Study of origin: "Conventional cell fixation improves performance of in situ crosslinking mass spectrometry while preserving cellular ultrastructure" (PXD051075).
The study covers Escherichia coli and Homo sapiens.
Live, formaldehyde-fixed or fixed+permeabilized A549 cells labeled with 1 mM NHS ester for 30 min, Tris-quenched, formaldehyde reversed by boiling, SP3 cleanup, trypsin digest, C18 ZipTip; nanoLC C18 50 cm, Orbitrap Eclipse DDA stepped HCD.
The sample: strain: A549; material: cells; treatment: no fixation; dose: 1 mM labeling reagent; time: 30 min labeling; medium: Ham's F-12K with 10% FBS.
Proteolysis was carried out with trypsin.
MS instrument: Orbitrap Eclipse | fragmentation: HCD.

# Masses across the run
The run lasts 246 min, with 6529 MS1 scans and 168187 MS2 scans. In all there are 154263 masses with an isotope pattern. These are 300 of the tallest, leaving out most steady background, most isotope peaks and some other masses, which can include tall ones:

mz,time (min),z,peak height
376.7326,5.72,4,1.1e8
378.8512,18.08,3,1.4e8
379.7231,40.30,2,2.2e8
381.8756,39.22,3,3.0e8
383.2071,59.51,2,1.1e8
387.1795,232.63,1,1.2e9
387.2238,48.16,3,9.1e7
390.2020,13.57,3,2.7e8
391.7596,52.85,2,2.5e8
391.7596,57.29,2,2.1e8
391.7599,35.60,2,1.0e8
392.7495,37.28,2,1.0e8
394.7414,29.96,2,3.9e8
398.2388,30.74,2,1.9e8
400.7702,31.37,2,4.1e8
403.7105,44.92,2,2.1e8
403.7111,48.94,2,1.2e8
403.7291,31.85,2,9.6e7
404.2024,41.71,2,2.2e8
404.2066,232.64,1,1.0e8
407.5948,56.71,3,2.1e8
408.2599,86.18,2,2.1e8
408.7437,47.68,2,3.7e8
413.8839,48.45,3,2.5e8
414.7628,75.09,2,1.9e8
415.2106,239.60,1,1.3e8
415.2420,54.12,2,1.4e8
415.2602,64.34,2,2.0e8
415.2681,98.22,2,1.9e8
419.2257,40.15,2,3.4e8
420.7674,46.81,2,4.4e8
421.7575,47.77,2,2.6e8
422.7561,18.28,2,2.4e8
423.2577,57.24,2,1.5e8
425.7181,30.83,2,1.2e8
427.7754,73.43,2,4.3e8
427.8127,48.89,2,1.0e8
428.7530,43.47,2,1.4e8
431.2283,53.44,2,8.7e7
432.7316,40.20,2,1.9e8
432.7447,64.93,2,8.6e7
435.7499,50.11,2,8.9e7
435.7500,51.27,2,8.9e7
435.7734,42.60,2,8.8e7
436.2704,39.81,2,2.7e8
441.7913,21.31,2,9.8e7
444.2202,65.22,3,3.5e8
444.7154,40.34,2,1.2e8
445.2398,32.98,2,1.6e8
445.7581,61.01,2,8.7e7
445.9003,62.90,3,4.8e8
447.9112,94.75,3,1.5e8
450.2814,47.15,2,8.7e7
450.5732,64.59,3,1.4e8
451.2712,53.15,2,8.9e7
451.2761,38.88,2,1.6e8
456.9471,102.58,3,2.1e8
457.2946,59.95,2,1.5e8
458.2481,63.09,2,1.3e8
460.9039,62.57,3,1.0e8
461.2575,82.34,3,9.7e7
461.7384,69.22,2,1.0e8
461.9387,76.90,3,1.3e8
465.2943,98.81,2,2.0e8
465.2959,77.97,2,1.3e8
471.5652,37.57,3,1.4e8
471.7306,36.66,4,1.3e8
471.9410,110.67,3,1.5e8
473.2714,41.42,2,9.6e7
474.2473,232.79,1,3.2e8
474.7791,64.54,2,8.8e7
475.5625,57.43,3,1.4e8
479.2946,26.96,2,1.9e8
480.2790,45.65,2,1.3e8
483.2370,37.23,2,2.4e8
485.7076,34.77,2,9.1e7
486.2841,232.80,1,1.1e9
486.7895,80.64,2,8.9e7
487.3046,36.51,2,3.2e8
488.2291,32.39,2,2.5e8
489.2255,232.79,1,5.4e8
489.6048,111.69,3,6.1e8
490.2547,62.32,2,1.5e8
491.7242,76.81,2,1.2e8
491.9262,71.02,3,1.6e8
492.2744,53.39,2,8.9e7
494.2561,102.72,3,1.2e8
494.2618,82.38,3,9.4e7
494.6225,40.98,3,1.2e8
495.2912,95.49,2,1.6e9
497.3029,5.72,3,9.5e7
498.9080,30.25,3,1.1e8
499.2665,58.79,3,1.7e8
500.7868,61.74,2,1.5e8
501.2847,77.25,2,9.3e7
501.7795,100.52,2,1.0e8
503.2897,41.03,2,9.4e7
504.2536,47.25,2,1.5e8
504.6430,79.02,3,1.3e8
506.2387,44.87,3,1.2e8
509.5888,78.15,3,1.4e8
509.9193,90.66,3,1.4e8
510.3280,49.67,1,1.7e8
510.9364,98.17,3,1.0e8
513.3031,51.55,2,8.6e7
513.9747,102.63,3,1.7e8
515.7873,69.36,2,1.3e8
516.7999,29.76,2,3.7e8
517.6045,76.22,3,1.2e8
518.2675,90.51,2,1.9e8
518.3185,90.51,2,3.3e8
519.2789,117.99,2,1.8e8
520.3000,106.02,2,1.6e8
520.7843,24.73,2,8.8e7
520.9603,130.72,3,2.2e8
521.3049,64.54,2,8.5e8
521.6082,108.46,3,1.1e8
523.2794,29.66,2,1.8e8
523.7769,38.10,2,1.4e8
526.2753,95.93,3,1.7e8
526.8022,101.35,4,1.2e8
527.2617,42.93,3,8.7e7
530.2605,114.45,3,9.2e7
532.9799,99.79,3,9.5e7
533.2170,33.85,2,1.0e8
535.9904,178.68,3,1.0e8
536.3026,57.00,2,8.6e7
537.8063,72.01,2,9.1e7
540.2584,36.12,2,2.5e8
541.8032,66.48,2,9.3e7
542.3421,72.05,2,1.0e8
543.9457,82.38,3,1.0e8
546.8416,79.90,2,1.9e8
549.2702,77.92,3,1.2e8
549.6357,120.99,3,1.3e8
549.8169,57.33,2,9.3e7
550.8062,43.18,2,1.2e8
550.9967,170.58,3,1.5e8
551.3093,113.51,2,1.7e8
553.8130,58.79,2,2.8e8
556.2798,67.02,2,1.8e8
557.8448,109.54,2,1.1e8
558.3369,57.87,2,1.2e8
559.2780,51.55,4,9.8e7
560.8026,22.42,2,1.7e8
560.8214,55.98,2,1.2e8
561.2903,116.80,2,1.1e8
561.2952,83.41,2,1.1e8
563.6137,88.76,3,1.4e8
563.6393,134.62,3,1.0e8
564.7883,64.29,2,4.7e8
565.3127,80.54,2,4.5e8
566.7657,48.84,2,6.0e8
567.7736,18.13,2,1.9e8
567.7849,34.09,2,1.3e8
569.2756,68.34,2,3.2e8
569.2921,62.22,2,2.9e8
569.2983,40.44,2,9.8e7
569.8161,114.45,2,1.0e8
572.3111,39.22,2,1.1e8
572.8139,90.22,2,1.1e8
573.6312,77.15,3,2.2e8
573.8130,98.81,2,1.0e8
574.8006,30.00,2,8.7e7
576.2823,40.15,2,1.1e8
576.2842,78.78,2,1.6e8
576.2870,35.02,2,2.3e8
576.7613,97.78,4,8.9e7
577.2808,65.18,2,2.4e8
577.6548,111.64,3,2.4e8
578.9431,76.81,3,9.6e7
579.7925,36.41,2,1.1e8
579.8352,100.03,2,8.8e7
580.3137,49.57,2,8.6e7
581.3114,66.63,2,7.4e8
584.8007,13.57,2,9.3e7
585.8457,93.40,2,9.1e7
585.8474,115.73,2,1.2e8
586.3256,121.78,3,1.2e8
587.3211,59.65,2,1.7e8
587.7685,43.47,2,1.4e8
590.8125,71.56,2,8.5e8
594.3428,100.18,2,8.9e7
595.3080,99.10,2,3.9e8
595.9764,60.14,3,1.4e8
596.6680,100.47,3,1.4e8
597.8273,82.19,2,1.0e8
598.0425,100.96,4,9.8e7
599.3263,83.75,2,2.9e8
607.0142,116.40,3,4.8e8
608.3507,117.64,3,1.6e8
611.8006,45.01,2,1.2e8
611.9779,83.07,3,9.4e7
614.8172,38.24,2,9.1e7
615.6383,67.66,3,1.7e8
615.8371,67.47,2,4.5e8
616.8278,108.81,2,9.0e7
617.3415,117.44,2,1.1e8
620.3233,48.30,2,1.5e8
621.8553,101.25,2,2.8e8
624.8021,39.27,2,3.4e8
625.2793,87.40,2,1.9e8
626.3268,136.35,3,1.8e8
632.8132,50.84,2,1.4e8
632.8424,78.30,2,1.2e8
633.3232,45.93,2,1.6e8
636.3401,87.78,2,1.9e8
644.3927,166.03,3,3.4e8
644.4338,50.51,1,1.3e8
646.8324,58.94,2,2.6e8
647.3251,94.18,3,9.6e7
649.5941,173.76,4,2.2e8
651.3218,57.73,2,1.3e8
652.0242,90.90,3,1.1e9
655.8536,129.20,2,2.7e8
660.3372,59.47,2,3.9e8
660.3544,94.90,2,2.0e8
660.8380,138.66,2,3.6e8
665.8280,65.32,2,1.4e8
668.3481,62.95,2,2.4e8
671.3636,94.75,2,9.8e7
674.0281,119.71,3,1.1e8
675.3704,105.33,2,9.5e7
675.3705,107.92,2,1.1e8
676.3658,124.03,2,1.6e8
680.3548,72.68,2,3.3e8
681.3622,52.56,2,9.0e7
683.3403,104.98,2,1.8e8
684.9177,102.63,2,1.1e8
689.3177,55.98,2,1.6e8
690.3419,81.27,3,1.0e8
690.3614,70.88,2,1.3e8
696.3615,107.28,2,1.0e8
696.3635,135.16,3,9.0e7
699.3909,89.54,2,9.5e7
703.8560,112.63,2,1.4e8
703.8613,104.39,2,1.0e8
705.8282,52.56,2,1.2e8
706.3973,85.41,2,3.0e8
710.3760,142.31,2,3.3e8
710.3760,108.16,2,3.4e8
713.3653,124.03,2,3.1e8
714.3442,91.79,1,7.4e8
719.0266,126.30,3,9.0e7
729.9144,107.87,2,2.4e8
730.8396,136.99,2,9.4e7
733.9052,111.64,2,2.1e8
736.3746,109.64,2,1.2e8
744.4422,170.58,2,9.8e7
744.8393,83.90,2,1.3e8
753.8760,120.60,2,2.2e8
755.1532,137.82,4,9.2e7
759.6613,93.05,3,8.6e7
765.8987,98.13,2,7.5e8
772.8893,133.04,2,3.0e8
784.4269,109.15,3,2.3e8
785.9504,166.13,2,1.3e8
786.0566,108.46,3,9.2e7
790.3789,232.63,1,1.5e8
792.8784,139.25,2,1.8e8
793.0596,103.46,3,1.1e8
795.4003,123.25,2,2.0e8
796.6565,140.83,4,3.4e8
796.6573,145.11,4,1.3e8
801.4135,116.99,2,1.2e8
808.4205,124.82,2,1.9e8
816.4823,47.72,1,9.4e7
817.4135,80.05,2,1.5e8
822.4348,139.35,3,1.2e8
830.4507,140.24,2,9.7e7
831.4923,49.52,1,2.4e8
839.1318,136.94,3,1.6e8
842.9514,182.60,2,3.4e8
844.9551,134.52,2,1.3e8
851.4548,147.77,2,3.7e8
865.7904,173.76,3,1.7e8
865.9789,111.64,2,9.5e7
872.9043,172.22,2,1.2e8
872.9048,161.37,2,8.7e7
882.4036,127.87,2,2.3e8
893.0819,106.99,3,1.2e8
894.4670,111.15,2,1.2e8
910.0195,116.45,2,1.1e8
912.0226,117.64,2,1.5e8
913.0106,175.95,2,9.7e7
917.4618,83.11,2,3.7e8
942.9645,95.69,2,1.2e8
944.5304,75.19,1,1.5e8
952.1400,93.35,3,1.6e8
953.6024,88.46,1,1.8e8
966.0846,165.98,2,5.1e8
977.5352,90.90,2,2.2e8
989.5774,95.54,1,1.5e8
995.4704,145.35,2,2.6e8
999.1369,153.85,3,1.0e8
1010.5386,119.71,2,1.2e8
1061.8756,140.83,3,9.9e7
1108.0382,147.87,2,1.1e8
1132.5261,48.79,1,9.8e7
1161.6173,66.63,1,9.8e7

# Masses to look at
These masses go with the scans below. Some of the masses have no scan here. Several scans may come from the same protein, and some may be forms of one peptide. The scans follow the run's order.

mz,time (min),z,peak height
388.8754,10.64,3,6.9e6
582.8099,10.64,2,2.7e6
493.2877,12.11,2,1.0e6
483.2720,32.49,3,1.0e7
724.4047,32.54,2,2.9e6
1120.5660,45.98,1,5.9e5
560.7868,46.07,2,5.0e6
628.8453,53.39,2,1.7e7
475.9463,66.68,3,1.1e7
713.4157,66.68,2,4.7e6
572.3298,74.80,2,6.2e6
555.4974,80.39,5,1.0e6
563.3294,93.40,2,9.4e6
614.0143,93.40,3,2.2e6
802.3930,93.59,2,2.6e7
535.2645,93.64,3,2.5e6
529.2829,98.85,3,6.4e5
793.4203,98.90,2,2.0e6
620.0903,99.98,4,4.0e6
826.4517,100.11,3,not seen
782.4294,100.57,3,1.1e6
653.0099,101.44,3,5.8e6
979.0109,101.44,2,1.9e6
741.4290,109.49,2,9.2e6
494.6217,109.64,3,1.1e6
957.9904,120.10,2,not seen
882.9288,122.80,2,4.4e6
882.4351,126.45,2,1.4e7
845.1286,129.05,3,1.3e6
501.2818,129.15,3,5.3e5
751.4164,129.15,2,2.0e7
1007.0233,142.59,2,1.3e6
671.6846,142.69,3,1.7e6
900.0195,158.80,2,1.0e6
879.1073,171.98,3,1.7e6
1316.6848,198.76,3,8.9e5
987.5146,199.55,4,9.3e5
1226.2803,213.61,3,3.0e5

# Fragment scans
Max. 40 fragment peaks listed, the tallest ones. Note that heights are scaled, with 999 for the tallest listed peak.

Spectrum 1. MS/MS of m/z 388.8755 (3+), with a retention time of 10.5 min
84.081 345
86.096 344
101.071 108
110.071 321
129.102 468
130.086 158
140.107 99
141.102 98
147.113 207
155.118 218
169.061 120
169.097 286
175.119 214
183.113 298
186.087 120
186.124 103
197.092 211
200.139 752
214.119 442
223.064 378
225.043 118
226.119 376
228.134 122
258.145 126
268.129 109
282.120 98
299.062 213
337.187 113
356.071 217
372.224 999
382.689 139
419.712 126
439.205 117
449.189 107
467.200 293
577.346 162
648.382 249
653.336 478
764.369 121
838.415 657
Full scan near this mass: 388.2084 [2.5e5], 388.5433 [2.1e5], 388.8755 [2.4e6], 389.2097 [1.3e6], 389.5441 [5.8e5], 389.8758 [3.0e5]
Peptide call: VNIGQGSHPQK, probability 0.99
Peak labels: 372.22 = y3, 200.14 = int NI-CO, 838.42 = y8, 653.34 = y6, 129.10 = y1-H2O, 214.12 = b2, 226.12 = int PQ, 84.08 = imm. K-NH3, 86.10 = imm. L/I, 110.07 = imm. H, 197.09 = b2-NH3, 147.11 = y1, 130.09 = y1-NH3, 382.69 = y7-NH3 2+, 258.15 = y2-NH3, 419.71 = y8 2+, 228.13 = int NI, 764.37 = y7-NH3, 186.09 = int GQ, 101.07 = imm. Q, 186.12 = a2, 282.12 = int GSH

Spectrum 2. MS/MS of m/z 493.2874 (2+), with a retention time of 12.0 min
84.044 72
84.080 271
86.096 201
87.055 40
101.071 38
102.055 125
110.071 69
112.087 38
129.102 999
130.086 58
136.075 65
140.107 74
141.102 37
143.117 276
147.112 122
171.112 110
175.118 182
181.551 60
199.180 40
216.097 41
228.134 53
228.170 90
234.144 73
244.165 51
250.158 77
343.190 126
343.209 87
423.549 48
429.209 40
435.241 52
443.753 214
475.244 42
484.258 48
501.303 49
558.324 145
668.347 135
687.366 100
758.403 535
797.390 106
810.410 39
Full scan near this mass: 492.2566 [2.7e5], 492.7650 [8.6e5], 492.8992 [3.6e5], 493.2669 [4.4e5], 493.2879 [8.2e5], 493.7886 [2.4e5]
Peptide call: VKAEGPGLSK, probability 0.99
Peak labels: 129.10 = y1-H2O, 758.40 = y8, 84.08 = imm. K-NH3, 443.75 = y9 2+, 86.10 = imm. L/I, 558.32 = y6, 102.06 = imm. E, 147.11 = y1, 687.37 = y7, 228.17 = b2, 234.14 = y2, 84.04 = imm. E-H2O, 130.09 = y1-NH3, 435.24 = y9-NH3 2+, 501.30 = y5

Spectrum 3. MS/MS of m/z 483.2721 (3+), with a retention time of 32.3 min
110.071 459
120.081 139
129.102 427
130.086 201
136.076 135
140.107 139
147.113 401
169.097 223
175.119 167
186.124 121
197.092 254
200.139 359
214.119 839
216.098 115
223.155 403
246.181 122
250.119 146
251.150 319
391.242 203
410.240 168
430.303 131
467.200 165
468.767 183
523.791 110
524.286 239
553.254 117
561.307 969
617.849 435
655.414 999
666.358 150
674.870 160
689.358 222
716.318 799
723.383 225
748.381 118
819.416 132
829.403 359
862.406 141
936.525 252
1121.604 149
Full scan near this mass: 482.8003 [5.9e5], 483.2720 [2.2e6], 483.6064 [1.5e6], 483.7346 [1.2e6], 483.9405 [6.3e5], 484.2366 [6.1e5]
Compared with scan 1, this peptide measures about 283.19 Da heavier. Shared peaks include that scan's b2 and y1. Moved by the same mass, divided by the ion's charge: that scan's y3 to 655.41 (y5 here), y6 to 936.53 (y8 here), y8 to 1121.60 (y10 here), y8 2+ to 561.31 (y10 2+ here).
Peptide call: VNIGQGSHPQK(+56.03)VK, probability 0.90
Peak labels: 655.41 = y5, 561.31 = y10 2+, 214.12 = b2, 110.07 = imm. H, 617.85 = y11 2+, 129.10 = y1-H2O, 147.11 = y1, 197.09 = b2-NH3, 936.53 = y8, 524.29 = y9-NH3 2+, 130.09 = y1-NH3, 468.77 = y8 2+, 410.24 = int PQK(+56.03), 674.87 = y12 2+, 666.36 = y12-NH3 2+, 1121.60 = y10, 430.30 = y3, 246.18 = y2, 186.12 = a2, 523.79 = y9-H2O 2+

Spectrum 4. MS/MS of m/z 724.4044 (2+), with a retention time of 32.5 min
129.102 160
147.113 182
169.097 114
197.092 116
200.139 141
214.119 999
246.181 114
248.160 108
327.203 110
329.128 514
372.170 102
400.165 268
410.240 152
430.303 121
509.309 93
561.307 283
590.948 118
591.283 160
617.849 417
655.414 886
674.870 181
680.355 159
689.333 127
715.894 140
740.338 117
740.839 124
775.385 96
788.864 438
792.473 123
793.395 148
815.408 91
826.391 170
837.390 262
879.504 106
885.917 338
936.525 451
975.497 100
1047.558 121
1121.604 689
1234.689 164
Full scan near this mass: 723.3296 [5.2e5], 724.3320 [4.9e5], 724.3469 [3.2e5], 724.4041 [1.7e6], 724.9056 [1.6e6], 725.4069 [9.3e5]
Same neutral mass as scan 3, at another charge and at about the same time. Shared peaks include scan 3's y2, y3, y5, y8, y10, y10 2+, y11 2+ and y12 2+.
Peptide call: VNIGQGSHPQK(+56.03)VK, probability 0.90
Peak labels: 214.12 = b2, 655.41 = y5, 1121.60 = y10, 936.53 = y8, 617.85 = y11 2+, 561.31 = y10 2+, 147.11 = y1, 674.87 = y12 2+, 1234.69 = y11, 129.10 = y1-H2O, 410.24 = int PQK(+56.03), 793.40 = b8, 715.89 = parent-NH3 2+, 792.47 = y6, 1047.56 = y9-NH3, 430.30 = y3, 197.09 = b2-NH3, 246.18 = y2, 327.20 = b3, 879.50 = y7, 775.39 = b8-H2O, 509.31 = int PQK(+56.03)V

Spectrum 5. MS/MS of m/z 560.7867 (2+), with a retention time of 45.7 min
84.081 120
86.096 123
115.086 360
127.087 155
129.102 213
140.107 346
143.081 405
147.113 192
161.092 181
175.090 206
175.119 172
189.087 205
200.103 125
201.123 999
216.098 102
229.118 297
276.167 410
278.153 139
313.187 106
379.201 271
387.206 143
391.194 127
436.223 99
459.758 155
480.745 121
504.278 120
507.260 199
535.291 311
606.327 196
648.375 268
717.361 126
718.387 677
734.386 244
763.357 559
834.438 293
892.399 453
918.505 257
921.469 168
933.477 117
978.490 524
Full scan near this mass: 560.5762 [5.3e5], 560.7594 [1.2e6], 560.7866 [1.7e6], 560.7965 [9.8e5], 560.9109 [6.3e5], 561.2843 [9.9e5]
Peptide call: AAGSGELGVTMK, probability 0.99
Peak labels: 978.49 = y10, 143.08 = b2, 115.09 = a2, 535.29 = y5, 834.44 = y8, 379.20 = y3, 648.38 = y6, 129.10 = y1-H2O, 147.11 = y1, 921.47 = y9, 278.15 = y2, 200.10 = b3, 86.10 = imm. L/I, 480.75 = y10-H2O 2+, 84.08 = imm. K-NH3, 216.10 = int AGS
Probably mixed in: DLEGSDIDTR (2+), giving 175.12 = y1, 229.12 = b2, 276.17 = y2, 391.19 = y3, 504.28 = y4, 763.36 = y7, 892.40 = y8

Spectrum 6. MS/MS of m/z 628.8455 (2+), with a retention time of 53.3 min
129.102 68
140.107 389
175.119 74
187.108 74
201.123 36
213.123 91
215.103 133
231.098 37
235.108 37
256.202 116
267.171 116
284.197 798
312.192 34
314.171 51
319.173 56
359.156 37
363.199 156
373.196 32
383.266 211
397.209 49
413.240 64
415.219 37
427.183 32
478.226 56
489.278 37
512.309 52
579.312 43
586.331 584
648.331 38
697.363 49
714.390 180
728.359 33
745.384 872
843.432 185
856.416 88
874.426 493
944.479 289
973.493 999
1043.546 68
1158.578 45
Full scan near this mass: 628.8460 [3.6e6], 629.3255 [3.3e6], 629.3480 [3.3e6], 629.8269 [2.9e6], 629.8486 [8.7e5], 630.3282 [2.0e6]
Peptide call: VK(+56.03)VEPAVDTSR, probability 0.90
Peak labels: 973.49 = y9, 745.38 = y7, 284.20 = b2, 874.43 = y8, 383.27 = b3, 363.20 = y3, 215.10 = int VD, 256.20 = a2, 267.17 = b2-NH3, 856.42 = y8-H2O, 187.11 = int VD-CO, 175.12 = y1, 413.24 = int K(+56.03)VE, 478.23 = y4, 512.31 = b4, 397.21 = int VEPA, 579.31 = y10 2+, 648.33 = y6, 728.36 = y7-NH3, 373.20 = y7 2+

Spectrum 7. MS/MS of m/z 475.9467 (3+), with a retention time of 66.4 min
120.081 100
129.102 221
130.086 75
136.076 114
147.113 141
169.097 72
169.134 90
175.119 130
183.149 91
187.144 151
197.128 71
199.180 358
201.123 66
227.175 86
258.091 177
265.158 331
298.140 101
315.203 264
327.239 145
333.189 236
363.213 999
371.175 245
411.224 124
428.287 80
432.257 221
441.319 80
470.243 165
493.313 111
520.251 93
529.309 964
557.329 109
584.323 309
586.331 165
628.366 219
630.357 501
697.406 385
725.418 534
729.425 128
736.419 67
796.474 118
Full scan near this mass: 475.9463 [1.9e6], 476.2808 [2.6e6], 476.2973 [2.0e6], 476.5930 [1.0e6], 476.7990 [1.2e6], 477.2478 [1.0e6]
Peptide call: KVVPC(+57.02)LVTPVTGR, probability 0.99
Peak labels: 529.31 = y5, 630.36 = y6, 697.41 = b6, 265.16 = y5 2+, 584.32 = b5, 371.18 = int PC(+57.02)L, 333.19 = y3, 432.26 = y4, 258.09 = int PC(+57.02), 470.24 = int VPC(+57.02)L, 327.24 = b3, 175.12 = y1, 729.43 = y7, 796.47 = b7, 169.13 = int VP-CO, 197.13 = int VP, 201.12 = int VT
Probably mixed in: LLPAELPAK (2+), giving 147.11 = y1, 227.18 = b2, 315.20 = y3, 428.29 = y4, 557.33 = y5, 628.37 = y6, 725.42 = y7

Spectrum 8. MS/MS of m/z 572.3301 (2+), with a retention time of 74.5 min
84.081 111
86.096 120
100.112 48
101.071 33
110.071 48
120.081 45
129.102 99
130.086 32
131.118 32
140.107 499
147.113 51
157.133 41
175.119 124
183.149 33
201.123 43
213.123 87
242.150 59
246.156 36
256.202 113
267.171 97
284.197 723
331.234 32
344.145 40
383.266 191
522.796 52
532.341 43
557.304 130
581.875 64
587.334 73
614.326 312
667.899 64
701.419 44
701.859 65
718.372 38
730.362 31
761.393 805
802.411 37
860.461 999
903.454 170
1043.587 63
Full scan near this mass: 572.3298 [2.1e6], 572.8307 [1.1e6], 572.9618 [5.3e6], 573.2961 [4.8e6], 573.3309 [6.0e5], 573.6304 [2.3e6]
Peptide call: VK(+56.03)VFGPGVER, probability 0.90
Peak labels: 860.46 = y8, 761.39 = y7, 284.20 = b2, 614.33 = y6, 383.27 = b3, 557.30 = y5, 175.12 = y1, 256.20 = a2, 267.17 = b2-NH3, 522.80 = y9 2+, 120.08 = imm. F

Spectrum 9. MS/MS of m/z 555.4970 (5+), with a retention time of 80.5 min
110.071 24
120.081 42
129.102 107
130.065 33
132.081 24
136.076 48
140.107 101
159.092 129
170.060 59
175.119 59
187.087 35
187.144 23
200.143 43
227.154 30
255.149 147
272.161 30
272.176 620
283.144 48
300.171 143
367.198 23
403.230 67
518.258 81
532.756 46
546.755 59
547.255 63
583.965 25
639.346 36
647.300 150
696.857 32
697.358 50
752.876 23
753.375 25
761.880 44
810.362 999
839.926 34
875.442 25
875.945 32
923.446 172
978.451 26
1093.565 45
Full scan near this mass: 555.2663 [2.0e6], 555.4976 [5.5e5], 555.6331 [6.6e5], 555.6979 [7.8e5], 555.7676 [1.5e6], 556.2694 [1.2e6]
Peptide call: VKAEGPGLSK(+56.03)AGVEN(+0.98)GKPTHFTVYTK with an M+1 precursor, probability 0.40; alternatively another sequence or form, probability 0.60
Peak labels: 129.10 = y1-H2O, 697.36 = y12 2+, 136.08 = imm. Y, 1093.57 = y9, 761.88 = y13 2+, 120.08 = imm. F, 639.35 = b7, 839.93 = y15 2+, 875.95 = y16 2+ 13C, 753.38 = y13-H2O 2+ 13C, 875.44 = y16 2+, 583.97 = y16 3+, 110.07 = imm. H, 752.88 = y13-H2O 2+

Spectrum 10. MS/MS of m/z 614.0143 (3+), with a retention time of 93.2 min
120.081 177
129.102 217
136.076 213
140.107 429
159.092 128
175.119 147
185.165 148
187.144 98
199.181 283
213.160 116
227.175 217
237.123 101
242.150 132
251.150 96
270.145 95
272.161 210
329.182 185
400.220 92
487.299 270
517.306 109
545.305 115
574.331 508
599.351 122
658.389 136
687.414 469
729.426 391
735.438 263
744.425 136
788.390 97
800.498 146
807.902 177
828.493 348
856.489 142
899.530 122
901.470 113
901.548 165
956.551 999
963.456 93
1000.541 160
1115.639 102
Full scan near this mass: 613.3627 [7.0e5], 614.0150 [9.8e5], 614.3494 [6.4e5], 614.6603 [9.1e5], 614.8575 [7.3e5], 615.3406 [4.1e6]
Peptide call: GAGGQGK(+56.03)LDVTILSPSRK, probability 0.40; alternatively another sequence or form, probability 0.60
Peak labels: 574.33 = y5, 687.41 = y6, 487.30 = y4, 735.44 = y13 2+, 129.10 = y1-H2O, 901.55 = y8, 800.50 = y7, 856.49 = y16 2+, 1115.64 = y10

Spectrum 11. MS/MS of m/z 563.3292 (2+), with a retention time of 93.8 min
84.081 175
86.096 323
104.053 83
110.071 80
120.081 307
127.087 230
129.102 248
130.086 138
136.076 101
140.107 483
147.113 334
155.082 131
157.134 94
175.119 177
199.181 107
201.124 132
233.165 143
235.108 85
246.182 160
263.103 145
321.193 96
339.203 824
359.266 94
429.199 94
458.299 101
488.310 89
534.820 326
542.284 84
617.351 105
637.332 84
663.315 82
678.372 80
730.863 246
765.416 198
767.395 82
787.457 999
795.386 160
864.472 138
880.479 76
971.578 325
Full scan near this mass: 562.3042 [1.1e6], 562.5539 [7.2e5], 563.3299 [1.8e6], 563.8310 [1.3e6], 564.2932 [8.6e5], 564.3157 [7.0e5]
Peptide call: GPK(+56.03)GLEELVK, probability 0.90
Peak labels: 787.46 = y7, 339.20 = b3, 147.11 = y1, 534.82 = y9 2+, 971.58 = y8, 86.10 = imm. L/I, 129.10 = y1-H2O, 127.09 = a2, 84.08 = imm. K-NH3, 246.18 = y2, 130.09 = y1-NH3, 155.08 = b2, 617.35 = y5, 321.19 = b3-H2O, 429.20 = int GLEE, 359.27 = y3, 488.31 = y4, 767.40 = b7, 880.48 = b8

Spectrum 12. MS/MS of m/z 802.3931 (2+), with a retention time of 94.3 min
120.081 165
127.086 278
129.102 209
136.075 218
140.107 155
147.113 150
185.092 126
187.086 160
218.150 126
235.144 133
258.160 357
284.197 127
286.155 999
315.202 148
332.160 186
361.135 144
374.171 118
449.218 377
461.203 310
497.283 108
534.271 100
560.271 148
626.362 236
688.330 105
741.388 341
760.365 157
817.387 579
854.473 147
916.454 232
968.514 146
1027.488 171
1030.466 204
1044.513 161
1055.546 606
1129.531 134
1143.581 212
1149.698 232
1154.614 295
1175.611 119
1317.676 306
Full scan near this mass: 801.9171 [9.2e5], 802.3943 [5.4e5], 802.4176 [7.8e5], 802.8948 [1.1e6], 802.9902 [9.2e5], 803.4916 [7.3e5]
Peptide call: SPFEVQVGPEAGMQK, probability 0.99
Peak labels: 817.39 = y8, 461.20 = b4, 916.45 = y9, 1143.58 = y11, 129.10 = y1-H2O, 332.16 = b3, 1027.49 = y10-NH3, 120.08 = imm. F, 1044.51 = y10, 760.37 = y7, 147.11 = y1, 560.27 = b5, 185.09 = b2, 374.17 = int PFE, 688.33 = b6, 534.27 = y5
Probably mixed in: VWYVSNIDGTHIAK (2+), giving 218.15 = y2, 286.16 = b2, 449.22 = b3, 626.36 = y6, 741.39 = y7, 854.47 = y8, 968.51 = y9, 1055.55 = y10, 1154.61 = y11, 1317.68 = y12

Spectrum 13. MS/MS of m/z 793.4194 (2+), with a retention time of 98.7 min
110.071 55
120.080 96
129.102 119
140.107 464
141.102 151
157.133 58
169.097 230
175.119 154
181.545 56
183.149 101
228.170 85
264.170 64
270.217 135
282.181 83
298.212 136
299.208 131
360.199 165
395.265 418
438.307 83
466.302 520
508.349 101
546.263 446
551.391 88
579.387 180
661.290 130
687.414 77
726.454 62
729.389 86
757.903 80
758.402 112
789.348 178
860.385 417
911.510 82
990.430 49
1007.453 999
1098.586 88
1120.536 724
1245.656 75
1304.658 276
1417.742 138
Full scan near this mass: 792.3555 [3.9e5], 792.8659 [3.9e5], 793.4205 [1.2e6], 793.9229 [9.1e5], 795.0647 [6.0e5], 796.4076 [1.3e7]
Peptide call: APLK(+56.03)IFAQDGEGQR, probability 0.90
Peak labels: 1007.45 = y9, 1120.54 = y10, 466.30 = b4, 546.26 = y5, 395.27 = int PLK(+56.03), 860.39 = y8, 1304.66 = y11, 169.10 = b2, 579.39 = b5, 789.35 = y7, 360.20 = y3, 175.12 = y1, 141.10 = a2, 1417.74 = y12, 298.21 = int LK(+56.03), 270.22 = int LK(+56.03)-CO, 661.29 = y6, 758.40 = y13 2+ 13C, 508.35 = int PLK(+56.03)I, 120.08 = imm. F, 551.39 = a5, 282.18 = b3, 438.31 = a4, 757.90 = y13 2+, 264.17 = b3-H2O, 726.45 = b6, 990.43 = y9-NH3

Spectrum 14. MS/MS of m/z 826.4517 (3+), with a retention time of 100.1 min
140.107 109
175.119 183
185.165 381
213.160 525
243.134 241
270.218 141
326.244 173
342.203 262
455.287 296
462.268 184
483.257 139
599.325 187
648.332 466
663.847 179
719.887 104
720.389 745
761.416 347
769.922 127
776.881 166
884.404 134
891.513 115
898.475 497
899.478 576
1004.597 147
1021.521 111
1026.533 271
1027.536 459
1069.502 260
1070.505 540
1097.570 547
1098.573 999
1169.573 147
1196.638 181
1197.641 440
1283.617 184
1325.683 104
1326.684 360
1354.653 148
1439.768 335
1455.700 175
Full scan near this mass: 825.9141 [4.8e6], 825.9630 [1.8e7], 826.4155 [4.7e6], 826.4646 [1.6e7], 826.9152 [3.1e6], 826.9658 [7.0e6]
Peptide call: no peptide assigned

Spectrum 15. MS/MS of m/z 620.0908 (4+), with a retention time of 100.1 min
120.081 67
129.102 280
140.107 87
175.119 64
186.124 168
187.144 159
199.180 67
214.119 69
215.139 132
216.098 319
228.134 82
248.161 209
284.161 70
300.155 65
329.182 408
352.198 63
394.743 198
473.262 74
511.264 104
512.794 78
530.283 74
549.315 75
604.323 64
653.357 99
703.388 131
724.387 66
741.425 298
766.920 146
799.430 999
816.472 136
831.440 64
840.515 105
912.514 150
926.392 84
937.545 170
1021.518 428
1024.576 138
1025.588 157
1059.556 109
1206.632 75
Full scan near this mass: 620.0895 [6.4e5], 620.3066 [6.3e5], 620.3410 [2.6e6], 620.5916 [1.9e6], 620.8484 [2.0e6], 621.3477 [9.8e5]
Peptide call: VK(+56.03)AHGPGLEGGLVGKPAEFTIDTK, probability 0.40; alternatively another sequence or form, probability 0.60
Peak labels: 1021.52 = y9, 129.10 = y1-H2O, 248.16 = y2, 186.12 = int GK, 187.14 = int TI-CO, 766.92 = y15 2+, 816.47 = b8, 215.14 = int TI, 703.39 = b7, 1059.56 = b11, 511.26 = y9 2+, 653.36 = y12 2+, 228.13 = int GGL, 549.32 = b5, 1206.63 = y11, 530.28 = b11 2+, 473.26 = b9 2+, 120.08 = imm. F, 724.39 = y6, 300.16 = int GLE, 831.44 = y16 2+, 352.20 = b7 2+

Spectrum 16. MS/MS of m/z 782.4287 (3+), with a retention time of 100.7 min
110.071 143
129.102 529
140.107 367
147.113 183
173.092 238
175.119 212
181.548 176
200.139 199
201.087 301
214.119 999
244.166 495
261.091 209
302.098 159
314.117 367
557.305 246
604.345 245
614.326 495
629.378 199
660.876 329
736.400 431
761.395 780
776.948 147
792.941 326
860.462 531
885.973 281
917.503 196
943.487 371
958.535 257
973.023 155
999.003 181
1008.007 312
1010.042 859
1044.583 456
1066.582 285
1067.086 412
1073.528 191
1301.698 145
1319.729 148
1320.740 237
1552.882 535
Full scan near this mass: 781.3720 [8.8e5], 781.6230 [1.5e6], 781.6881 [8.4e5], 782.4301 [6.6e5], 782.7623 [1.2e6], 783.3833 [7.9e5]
Against scan 3, the neutral mass is about 897.47 Da heavier. The peaks in common include that scan's b2. Shifted by that mass, divided by the ion's charge: that scan's y1 to 1044.58 (y9 here), y5 to 1552.88 (y13 here), y8 2+ to 917.50 (y16 2+ here), y10 2+ to 1010.04 (y18 2+ here), y11 2+ to 1066.58 (y19 2+ here).
Peptide call: VNIGQGSHPQK(+56.03)VK(+56.03)VFGPGVER, probability 0.55; alternatively another sequence or form, probability 0.45
Peak labels: 214.12 = b2, 1010.04 = y18 2+, 761.40 = y7, 1552.88 = y13, 860.46 = y8, 614.33 = y6, 1044.58 = y9, 1067.09 = y19 2+ 13C, 792.94 = b14 2+, 1066.58 = y19 2+, 557.31 = y5, 175.12 = y1, 917.50 = y16 2+, 973.02 = y17-NH3 2+, 776.95 = y13 2+, 1301.70 = b12, 110.07 = imm. H

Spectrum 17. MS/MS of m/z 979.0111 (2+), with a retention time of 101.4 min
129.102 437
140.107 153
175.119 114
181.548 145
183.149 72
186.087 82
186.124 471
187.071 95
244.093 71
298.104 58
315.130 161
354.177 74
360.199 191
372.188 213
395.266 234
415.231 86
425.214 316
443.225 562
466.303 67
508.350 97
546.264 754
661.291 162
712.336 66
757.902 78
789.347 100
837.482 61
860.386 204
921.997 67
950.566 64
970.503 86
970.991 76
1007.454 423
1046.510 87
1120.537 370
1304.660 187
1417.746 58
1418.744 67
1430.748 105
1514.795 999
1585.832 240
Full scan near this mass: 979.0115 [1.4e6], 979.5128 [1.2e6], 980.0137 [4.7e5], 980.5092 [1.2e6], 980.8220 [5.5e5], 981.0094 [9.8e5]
Against scan 13, this peptide measures about 371.18 Da heavier. Recurring here: scan 13's y6, y7, y8, y9, y10, y11, y12 and y13 2+. Shifted by that mass: that scan's b4 to 837.48 (b8 here), b5 to 950.57 (b9 here).
Peptide call: DAGKAPLK(+56.03)IFAQDGEGQR, probability 0.90
Peak labels: 1514.80 = y13, 546.26 = y5, 443.23 = b5, 186.12 = int GK, 1007.45 = y9, 1120.54 = y10, 425.21 = b5-H2O, 1585.83 = y14, 395.27 = int PLK(+56.03), 372.19 = b4, 860.39 = y8, 360.20 = y3, 1304.66 = y11, 661.29 = y6, 315.13 = int AQD, 175.12 = y1, 789.35 = y7, 508.35 = int PLK(+56.03)I, 187.07 = b2, 970.50 = parent-NH3 2+, 415.23 = a5, 186.09 = int GQ, 757.90 = y13 2+, 354.18 = b4-H2O, 244.09 = b3, 466.30 = int APLK(+56.03), 1418.74 = y12 13C, 950.57 = b9, 837.48 = b8, 1417.75 = y12

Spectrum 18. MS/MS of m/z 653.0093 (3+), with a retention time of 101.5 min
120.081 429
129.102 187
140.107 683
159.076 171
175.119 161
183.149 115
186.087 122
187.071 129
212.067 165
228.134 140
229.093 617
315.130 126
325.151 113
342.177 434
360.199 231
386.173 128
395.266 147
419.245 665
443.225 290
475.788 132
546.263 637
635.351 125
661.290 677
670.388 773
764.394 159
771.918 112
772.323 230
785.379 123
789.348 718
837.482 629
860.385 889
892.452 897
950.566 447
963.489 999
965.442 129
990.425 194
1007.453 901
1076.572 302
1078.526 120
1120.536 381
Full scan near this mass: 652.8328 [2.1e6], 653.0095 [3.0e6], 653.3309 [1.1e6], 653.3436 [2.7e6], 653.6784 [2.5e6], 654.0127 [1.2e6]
The same neutral mass as scan 17, at another charge and at about the same time. Recurring here: scan 17's y1, y3, y5, y6, y7, y8, y9 and y10.
Peptide call: DAGKAPLK(+56.03)IFAQDGEGQR, probability 0.90
Peak labels: 1007.45 = y9, 860.39 = y8, 789.35 = y7, 661.29 = y6, 419.25 = b8 2+, 546.26 = y5, 837.48 = b8, 950.57 = b9, 120.08 = imm. F, 1120.54 = y10, 443.23 = b5, 360.20 = y3, 772.32 = y7-NH3, 990.43 = y9-NH3, 159.08 = a2, 175.12 = y1, 395.27 = int PLK(+56.03), 475.79 = b9 2+, 187.07 = b2, 386.17 = y7-H2O 2+, 315.13 = int AQD, 635.35 = b7-H2O, 186.09 = int GQ

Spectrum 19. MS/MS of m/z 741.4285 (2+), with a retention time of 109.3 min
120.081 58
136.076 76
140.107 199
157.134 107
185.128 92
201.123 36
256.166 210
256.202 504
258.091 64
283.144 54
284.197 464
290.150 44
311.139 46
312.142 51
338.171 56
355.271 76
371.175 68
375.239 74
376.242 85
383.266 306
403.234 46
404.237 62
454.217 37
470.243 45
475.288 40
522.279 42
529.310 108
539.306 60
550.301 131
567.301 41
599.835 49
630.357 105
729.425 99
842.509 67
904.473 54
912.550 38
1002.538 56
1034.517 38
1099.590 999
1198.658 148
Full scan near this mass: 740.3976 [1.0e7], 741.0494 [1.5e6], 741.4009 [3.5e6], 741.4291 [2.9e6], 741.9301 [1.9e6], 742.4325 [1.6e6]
Compared with scan 7, this peptide measures about 56.02 Da heavier. The peaks in common include that scan's y5, y6 and y7. Moved by the same mass: scan 7's b3 to 383.27.
Peptide call: K(+56.03)VVPC(+57.02)LVTPVTGR, probability 0.90
Peak labels: 1099.59 = y10, 256.20 = a2, 284.20 = b2, 383.27 = b3, 1198.66 = y11, 550.30 = y10 2+, 529.31 = y5, 157.13 = a1, 630.36 = y6, 729.43 = y7, 355.27 = a3, 371.18 = int PC(+57.02)L, 842.51 = y8, 258.09 = int PC(+57.02), 1002.54 = y9, 599.84 = y11 2+, 470.24 = int VPC(+57.02)L, 201.12 = int VT

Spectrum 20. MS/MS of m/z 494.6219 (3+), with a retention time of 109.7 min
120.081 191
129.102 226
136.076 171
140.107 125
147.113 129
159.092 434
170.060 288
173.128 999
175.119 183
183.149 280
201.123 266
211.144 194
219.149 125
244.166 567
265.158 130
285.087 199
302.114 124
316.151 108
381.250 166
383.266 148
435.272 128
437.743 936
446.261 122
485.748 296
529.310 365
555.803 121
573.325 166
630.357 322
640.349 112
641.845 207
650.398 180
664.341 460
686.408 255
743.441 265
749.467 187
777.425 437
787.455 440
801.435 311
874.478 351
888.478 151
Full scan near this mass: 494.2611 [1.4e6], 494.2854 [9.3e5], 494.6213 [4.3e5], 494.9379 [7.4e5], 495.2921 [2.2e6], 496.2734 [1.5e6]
Peptide call: K(+56.03)VVPC(+57.02)LVTPVTGR, probability 0.30; alternatively another sequence or form, probability 0.70
Peak labels: 529.31 = y5, 630.36 = y6, 175.12 = y1, 383.27 = b3, 265.16 = y5 2+, 640.35 = b5

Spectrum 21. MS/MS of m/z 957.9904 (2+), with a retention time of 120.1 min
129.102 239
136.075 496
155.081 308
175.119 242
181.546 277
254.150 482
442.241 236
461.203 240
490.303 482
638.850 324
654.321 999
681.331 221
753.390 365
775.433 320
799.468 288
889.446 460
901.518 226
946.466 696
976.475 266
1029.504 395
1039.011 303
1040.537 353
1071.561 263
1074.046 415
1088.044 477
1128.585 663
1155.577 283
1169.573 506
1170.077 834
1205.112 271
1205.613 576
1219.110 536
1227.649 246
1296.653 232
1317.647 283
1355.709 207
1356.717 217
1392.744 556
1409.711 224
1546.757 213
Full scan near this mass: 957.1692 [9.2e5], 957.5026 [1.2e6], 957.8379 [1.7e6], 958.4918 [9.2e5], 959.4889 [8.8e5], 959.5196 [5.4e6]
Peptide call: SPFEVQVGPEAGMQK(+56.03)VR, probability 0.35; alternatively another sequence or form, probability 0.65
Peak labels: 1128.59 = y10, 1071.56 = y9, 1227.65 = y11, 175.12 = y1, 461.20 = b4, 1356.72 = y12 13C, 1355.71 = y12

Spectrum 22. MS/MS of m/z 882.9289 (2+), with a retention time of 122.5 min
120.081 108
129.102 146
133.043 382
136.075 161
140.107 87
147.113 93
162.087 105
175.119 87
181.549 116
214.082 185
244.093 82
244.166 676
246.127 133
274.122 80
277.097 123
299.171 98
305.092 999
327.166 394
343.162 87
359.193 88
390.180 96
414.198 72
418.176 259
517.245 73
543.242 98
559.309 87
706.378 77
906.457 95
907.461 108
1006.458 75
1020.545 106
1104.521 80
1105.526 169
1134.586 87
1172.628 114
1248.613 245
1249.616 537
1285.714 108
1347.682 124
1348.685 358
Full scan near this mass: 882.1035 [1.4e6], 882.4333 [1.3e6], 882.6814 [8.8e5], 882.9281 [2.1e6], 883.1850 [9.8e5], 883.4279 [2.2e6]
Peptide call: SGC(+57.02)IVNN(+0.98)LAEFTVDPK, probability 0.80; alternatively SGC(+57.02)IVN(+0.98)NLAEFTVDPK, probability 0.20
Too few site-determining ions to place the modification firmly.
Peak labels (top candidate): 305.09 = b3, 244.17 = y2, 133.04 = imm. C(cam), 418.18 = b4, 1248.61 = y11, 129.10 = y1-H2O, 246.13 = int C(+57.02)I-CO, 1347.68 = y12, 277.10 = a3, 120.08 = imm. F, 907.46 = y8 13C, 390.18 = a4, 906.46 = y8, 147.11 = y1, 359.19 = y3, 343.16 = int NN(+0.98)L, 559.31 = y5, 274.12 = int C(+57.02)I, 706.38 = y6, 517.25 = b5, 414.20 = int NN(+0.98)LA

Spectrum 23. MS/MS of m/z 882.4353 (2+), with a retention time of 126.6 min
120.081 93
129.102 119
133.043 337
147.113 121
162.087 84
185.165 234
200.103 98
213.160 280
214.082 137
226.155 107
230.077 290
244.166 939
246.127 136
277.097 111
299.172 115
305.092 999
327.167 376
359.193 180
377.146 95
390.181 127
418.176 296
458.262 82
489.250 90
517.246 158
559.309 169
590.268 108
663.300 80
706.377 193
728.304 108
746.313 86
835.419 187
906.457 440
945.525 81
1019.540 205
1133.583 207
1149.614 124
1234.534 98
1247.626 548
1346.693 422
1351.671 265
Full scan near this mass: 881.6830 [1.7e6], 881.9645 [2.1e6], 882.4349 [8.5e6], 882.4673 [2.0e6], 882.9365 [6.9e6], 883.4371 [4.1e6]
Peptide call: SGC(+57.02)IVNNLAEFTVDPK, probability 0.99
Peak labels: 305.09 = b3, 244.17 = y2, 1247.63 = y11, 906.46 = y8, 1346.69 = y12, 133.04 = imm. C(cam), 418.18 = b4, 213.16 = int IV, 185.17 = int IV-CO, 1133.58 = y10, 1019.54 = y9, 706.38 = y6, 835.42 = y7, 359.19 = y3, 559.31 = y5, 517.25 = b5, 390.18 = a4, 147.11 = y1, 129.10 = y1-H2O, 299.17 = int NLA, 277.10 = a3, 728.30 = b7-NH3, 226.16 = y2-H2O, 120.08 = imm. F, 489.25 = a5, 458.26 = y4

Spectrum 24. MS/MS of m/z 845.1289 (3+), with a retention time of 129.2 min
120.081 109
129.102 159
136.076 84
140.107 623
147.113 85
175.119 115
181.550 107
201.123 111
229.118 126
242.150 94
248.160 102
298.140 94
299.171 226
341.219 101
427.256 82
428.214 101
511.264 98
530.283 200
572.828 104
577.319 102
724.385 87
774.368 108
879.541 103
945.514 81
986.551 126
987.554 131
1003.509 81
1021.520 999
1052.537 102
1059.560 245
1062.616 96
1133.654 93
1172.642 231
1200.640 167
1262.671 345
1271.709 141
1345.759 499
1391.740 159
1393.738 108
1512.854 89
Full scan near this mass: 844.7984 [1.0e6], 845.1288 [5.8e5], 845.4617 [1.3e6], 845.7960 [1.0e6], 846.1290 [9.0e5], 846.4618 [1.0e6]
Peptide call: VK(+56.03)AHGPGLEGGLVGK(+56.03)PAEFTIDTK, probability 0.30; alternatively another sequence or form, probability 0.70
Peak labels: 1021.52 = y9, 1262.67 = y11, 1059.56 = b11, 1172.64 = b12, 530.28 = b11 2+, 129.10 = y1-H2O, 1271.71 = b13, 229.12 = int ID, 201.12 = int ID-CO, 120.08 = imm. F, 248.16 = y2, 577.32 = y5, 341.22 = int VGK(+56.03), 511.26 = y9 2+, 298.14 = int PAE, 242.15 = int GK(+56.03), 1512.85 = b15, 724.39 = y6, 147.11 = y1, 1003.51 = y9-H2O, 945.51 = b9

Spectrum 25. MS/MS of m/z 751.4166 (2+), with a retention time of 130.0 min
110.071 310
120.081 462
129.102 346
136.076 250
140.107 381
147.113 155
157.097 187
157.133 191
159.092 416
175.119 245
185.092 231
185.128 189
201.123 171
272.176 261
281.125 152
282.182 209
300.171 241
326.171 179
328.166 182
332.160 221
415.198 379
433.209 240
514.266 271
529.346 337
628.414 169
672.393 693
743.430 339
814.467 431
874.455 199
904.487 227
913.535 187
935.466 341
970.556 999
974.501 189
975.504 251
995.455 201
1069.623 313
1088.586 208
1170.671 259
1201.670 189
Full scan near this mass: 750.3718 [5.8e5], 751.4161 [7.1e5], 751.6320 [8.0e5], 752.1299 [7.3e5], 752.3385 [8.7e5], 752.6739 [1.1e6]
Peptide call: SPFTVGVAAPLDLSK, probability 0.99
Peak labels: 970.56 = y10, 672.39 = y6, 120.08 = imm. F, 814.47 = y8, 415.20 = b4-H2O, 129.10 = y1-H2O, 743.43 = y7, 1069.62 = y11, 514.27 = b5-H2O, 1170.67 = y12, 433.21 = b4, 185.09 = b2, 332.16 = b3, 282.18 = int APL, 913.54 = y9, 157.10 = a2, 326.17 = int PLD, 201.12 = int TV, 147.11 = y1

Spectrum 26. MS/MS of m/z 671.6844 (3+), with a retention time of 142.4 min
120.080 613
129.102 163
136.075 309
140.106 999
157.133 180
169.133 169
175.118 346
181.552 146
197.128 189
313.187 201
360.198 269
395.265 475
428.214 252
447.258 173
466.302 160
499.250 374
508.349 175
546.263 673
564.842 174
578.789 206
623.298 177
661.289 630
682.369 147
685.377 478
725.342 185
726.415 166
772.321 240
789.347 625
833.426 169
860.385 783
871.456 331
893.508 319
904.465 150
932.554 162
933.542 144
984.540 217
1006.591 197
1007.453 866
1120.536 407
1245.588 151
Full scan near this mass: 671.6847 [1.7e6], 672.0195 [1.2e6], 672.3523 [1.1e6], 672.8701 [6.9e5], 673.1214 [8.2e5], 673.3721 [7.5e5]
Relative to scan 17, this peptide measures about 56.02 Da heavier. The peaks in common include that scan's y1, y3, y5, y6, y7, y8, y9 and y10. Moved by the same mass: scan 17's b4 to 428.21, b5 to 499.25, b8 to 893.51, b9 to 1006.59.
Peptide call: DAGK(+56.03)APLK(+56.03)IFAQDGEGQR, probability 0.85; alternatively another sequence or form, probability 0.15
Peak labels: 1007.45 = y9, 860.39 = y8, 546.26 = y5, 661.29 = y6, 789.35 = y7, 120.08 = imm. F, 395.27 = int PLK(+56.03), 1120.54 = y10, 499.25 = b5, 175.12 = y1, 893.51 = b8, 360.20 = y3, 428.21 = b4, 772.32 = y7-NH3, 313.19 = int AGK(+56.03), 1006.59 = b9, 508.35 = int PLK(+56.03)I, 447.26 = b8 2+, 466.30 = int K(+56.03)APL

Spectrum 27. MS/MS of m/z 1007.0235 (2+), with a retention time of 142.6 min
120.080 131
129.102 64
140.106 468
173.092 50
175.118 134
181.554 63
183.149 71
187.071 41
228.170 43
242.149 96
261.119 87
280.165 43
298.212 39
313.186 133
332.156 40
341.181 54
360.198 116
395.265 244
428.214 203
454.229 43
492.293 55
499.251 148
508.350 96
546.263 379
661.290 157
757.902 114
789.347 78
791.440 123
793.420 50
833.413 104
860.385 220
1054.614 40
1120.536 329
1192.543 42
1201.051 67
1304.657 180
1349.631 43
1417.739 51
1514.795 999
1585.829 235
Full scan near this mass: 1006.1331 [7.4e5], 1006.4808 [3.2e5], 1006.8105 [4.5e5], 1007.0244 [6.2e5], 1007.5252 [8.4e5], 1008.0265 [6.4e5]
Same neutral mass as scan 26, in a different charge state and at about the same time. Shared peaks include scan 26's b5, y1, y3, y5, y6, y7, y8 and y10.
Peptide call: DAGK(+56.03)APLK(+56.03)IFAQDGEGQR, probability 0.90
Peak labels: 1514.80 = y13, 546.26 = y5, 1120.54 = y10, 395.27 = int PLK(+56.03), 1585.83 = y14, 860.39 = y8, 428.21 = b4, 1304.66 = y11, 661.29 = y6, 499.25 = b5, 175.12 = y1, 313.19 = int AGK(+56.03), 120.08 = imm. F, 360.20 = y3, 757.90 = y13 2+, 242.15 = int GK(+56.03), 508.35 = int PLK(+56.03)I, 789.35 = y7, 1417.74 = y12, 793.42 = y14 2+, 187.07 = b2, 298.21 = int LK(+56.03)

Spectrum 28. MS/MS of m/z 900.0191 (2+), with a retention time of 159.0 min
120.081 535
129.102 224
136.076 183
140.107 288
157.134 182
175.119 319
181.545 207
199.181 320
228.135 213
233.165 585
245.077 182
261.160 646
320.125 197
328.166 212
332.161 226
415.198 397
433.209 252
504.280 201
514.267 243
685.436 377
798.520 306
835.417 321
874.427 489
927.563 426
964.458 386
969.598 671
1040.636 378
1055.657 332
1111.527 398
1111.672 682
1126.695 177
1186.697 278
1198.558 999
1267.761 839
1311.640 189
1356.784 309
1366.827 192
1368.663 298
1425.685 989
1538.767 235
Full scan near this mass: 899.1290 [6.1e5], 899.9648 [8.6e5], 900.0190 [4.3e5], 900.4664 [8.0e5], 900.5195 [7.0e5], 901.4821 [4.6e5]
Peptide call: SPFTVGVAAPLDLSK(+56.03)IK, probability 0.35; alternatively another sequence or form, probability 0.65
Peak labels: 1267.76 = y12, 1111.67 = y10, 969.60 = y8, 120.08 = imm. F, 415.20 = b4-H2O, 1040.64 = y9, 433.21 = b4, 514.27 = b5-H2O, 332.16 = b3, 129.10 = y1-H2O, 228.14 = int GVA, 1366.83 = y13

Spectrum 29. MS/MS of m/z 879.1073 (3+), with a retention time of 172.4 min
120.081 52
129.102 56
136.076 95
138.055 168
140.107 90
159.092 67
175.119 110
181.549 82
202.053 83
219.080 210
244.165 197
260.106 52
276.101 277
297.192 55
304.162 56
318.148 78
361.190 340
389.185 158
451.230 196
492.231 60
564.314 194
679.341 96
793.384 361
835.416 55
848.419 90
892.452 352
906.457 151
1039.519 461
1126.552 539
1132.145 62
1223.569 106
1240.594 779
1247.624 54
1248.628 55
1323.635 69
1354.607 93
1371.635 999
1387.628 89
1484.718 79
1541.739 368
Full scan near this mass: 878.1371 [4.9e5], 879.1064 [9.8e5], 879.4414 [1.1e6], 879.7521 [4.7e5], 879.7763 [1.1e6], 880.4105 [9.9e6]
Peptide call: AYGPGLEK(+56.03)SGC(+57.02)IVNNLAEFTVDPK, probability 0.30; alternatively another sequence or form, probability 0.70
Peak labels: 244.17 = y2, 389.19 = b4, 906.46 = y8, 136.08 = imm. Y, 1484.72 = b14-H2O, 129.10 = y1-H2O, 835.42 = y7, 1248.63 = y11 13C, 1247.62 = y11, 120.08 = imm. F

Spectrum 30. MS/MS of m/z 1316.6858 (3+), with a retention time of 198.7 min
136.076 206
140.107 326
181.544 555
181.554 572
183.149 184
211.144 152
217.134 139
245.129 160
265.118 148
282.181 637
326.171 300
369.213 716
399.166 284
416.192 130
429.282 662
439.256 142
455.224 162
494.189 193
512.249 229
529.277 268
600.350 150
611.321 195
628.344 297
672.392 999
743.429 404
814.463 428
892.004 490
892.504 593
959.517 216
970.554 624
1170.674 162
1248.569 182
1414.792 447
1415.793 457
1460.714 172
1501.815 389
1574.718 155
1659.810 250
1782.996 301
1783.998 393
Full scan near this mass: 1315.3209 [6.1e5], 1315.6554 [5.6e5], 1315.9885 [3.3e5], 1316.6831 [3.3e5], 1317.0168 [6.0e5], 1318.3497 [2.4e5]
Peptide call: YTPTQQGNMQVLVTYGGDPIPK(+56.03)SPFTVGVAAPLDLSK with an M+2 precursor, probability 0.40; alternatively another sequence or form, probability 0.60
Peak labels: 672.39 = y6, 369.21 = int PK(+56.03)S, 282.18 = int APL, 970.55 = y10, 892.50 = y17 2+ 13C, 892.00 = y17 2+, 1415.79 = y14 13C, 1414.79 = y14, 814.46 = y8, 743.43 = y7, 1784.00 = y17 13C, 1501.82 = y15, 1783.00 = y17, 326.17 = int DPI, 512.25 = int PTQQG, 136.08 = imm. Y, 1248.57 = b11, 1460.71 = b13, 455.22 = int PTQQ, 1170.67 = y12, 265.12 = b2, 439.26 = int PLDL

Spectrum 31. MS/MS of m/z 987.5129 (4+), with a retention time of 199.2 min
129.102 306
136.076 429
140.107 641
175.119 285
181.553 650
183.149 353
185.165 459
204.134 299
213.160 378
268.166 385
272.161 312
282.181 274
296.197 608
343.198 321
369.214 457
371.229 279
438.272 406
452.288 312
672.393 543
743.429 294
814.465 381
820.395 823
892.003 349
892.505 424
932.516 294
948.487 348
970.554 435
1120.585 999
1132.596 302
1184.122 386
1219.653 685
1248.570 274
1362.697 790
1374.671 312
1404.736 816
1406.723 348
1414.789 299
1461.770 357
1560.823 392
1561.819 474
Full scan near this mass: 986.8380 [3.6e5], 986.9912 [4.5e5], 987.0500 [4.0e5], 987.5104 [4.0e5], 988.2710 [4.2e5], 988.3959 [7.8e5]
Peptide call: YTPTQQGNMQVLVTYGGDPIPK(+56.03)SPFTVGVAAPLDLSK with an M+1 precursor, probability 0.40; alternatively another sequence or form, probability 0.60
Peak labels: 672.39 = y6, 970.55 = y10, 136.08 = imm. Y, 892.51 = y17 2+ 13C, 1184.12 = y23-H2O 2+, 814.47 = y8, 892.00 = y17 2+, 129.10 = y1-H2O, 1414.79 = y14, 743.43 = y7, 1248.57 = b11

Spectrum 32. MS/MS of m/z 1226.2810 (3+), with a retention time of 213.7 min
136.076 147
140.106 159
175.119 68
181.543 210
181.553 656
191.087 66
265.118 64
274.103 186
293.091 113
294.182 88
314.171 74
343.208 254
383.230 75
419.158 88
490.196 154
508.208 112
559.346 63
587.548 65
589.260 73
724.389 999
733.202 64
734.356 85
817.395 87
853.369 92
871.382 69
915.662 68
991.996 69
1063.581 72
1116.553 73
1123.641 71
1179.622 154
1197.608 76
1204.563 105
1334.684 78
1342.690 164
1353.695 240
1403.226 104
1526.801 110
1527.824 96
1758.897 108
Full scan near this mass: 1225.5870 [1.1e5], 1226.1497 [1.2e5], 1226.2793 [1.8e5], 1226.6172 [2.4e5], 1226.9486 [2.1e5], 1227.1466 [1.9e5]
Peptide call: DGTYAVTYVPLTAGMYTLTMK(+56.03)YGGELVPHFPAR with an M+1 precursor, probability 0.40; alternatively another sequence or form, probability 0.60
Peak labels: 724.39 = y6, 343.21 = y3, 1353.70 = y24 2+, 274.10 = b3, 1342.69 = y12, 490.20 = b5-H2O, 1179.62 = y11, 136.08 = imm. Y, 508.21 = b5, 1526.80 = y13, 1758.90 = y15, 1403.23 = y25 2+, 853.37 = b8-H2O, 419.16 = b4-H2O, 383.23 = int PLTA, 314.17 = y5 2+, 589.26 = b6-H2O, 871.38 = b8, 175.12 = y1, 265.12 = int TY

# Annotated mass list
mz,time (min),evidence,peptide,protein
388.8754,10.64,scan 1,VNIGQGSHPQK,FLNB
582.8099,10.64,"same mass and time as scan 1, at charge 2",VNIGQGSHPQK,FLNB
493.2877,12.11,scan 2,VKAEGPGLSK,FLNB
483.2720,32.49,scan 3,VNIGQGSHPQK(+56.03)VK,FLNB
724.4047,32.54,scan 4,VNIGQGSHPQK(+56.03)VK,FLNB
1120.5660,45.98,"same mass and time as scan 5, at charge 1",AAGSGELGVTMK,FLNB
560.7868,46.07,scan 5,AAGSGELGVTMK,FLNB
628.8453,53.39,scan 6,VK(+56.03)VEPAVDTSR,FLNB
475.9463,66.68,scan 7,KVVPC(+57.02)LVTPVTGR,FLNB
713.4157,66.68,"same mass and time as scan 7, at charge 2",KVVPC(+57.02)LVTPVTGR,FLNB
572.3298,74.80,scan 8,VK(+56.03)VFGPGVER,FLNB
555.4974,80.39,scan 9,VKAEGPGLSK(+56.03)AGVEN(+0.98)GKPTHFTVYTK with an M+1 precursor (only a guess),"FLNB, if the peptide is right"
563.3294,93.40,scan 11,GPK(+56.03)GLEELVK,FLNB
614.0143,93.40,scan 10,GAGGQGK(+56.03)LDVTILSPSRK (only a guess),"FLNB, if the peptide is right"
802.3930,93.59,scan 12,SPFEVQVGPEAGMQK,FLNB
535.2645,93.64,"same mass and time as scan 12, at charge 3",SPFEVQVGPEAGMQK,FLNB
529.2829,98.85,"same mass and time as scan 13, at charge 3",APLK(+56.03)IFAQDGEGQR,FLNB
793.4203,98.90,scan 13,APLK(+56.03)IFAQDGEGQR,FLNB
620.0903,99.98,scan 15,VK(+56.03)AHGPGLEGGLVGKPAEFTIDTK (only a guess),"FLNB, if the peptide is right"
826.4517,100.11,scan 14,unlabelled,-
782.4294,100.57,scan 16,VNIGQGSHPQK(+56.03)VK(+56.03)VFGPGVER (uncertain),"FLNB, if the peptide is right"
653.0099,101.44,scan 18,DAGKAPLK(+56.03)IFAQDGEGQR,FLNB
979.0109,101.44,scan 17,DAGKAPLK(+56.03)IFAQDGEGQR,FLNB
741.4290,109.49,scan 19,K(+56.03)VVPC(+57.02)LVTPVTGR,FLNB
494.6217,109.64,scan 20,K(+56.03)VVPC(+57.02)LVTPVTGR (only a guess),"FLNB, if the peptide is right"
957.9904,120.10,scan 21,SPFEVQVGPEAGMQK(+56.03)VR (only a guess),"FLNB, if the peptide is right"
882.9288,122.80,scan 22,SGC(+57.02)IVNN(+0.98)LAEFTVDPK (site uncertain),FLNB
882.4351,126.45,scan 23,SGC(+57.02)IVNNLAEFTVDPK,FLNB
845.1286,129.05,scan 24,VK(+56.03)AHGPGLEGGLVGK(+56.03)PAEFTIDTK (only a guess),"FLNB, if the peptide is right"
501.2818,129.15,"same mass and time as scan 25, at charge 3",SPFTVGVAAPLDLSK,FLNB
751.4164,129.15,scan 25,SPFTVGVAAPLDLSK,FLNB
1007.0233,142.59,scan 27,DAGK(+56.03)APLK(+56.03)IFAQDGEGQR,FLNB
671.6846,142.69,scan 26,DAGK(+56.03)APLK(+56.03)IFAQDGEGQR,FLNB
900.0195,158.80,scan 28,SPFTVGVAAPLDLSK(+56.03)IK (only a guess),"FLNB, if the peptide is right"
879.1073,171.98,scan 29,AYGPGLEK(+56.03)SGC(+57.02)IVNNLAEFTVDPK (only a guess),"FLNB, if the peptide is right"
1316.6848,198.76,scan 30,YTPTQQGNMQVLVTYGGDPIPK(+56.03)SPFTVGVAAPLDLSK with an M+2 precursor (only a guess),"FLNB, if the peptide is right"
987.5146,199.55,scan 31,YTPTQQGNMQVLVTYGGDPIPK(+56.03)SPFTVGVAAPLDLSK with an M+1 precursor (only a guess),"FLNB, if the peptide is right"
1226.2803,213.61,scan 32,DGTYAVTYVPLTAGMYTLTMK(+56.03)YGGELVPHFPAR with an M+1 precursor (only a guess),"FLNB, if the peptide is right"

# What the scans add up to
- Scans 1, 2, 3, 4, 5, 6, 7, 8, 11, 12, 13, 17, 18, 19, 22, 23, 25, 26 and 27: 13 peptides of Filamin-B (FLNB, O75369). These scans cover residues 481-502, 537-551, 658-691, 734-754, 848-857, 932-946, 987-999 and 1220-1230 of its 2602 residues. Scans 9, 10, 15, 16, 20, 21, 24, 28, 29, 30, 31 and 32 may belong here too.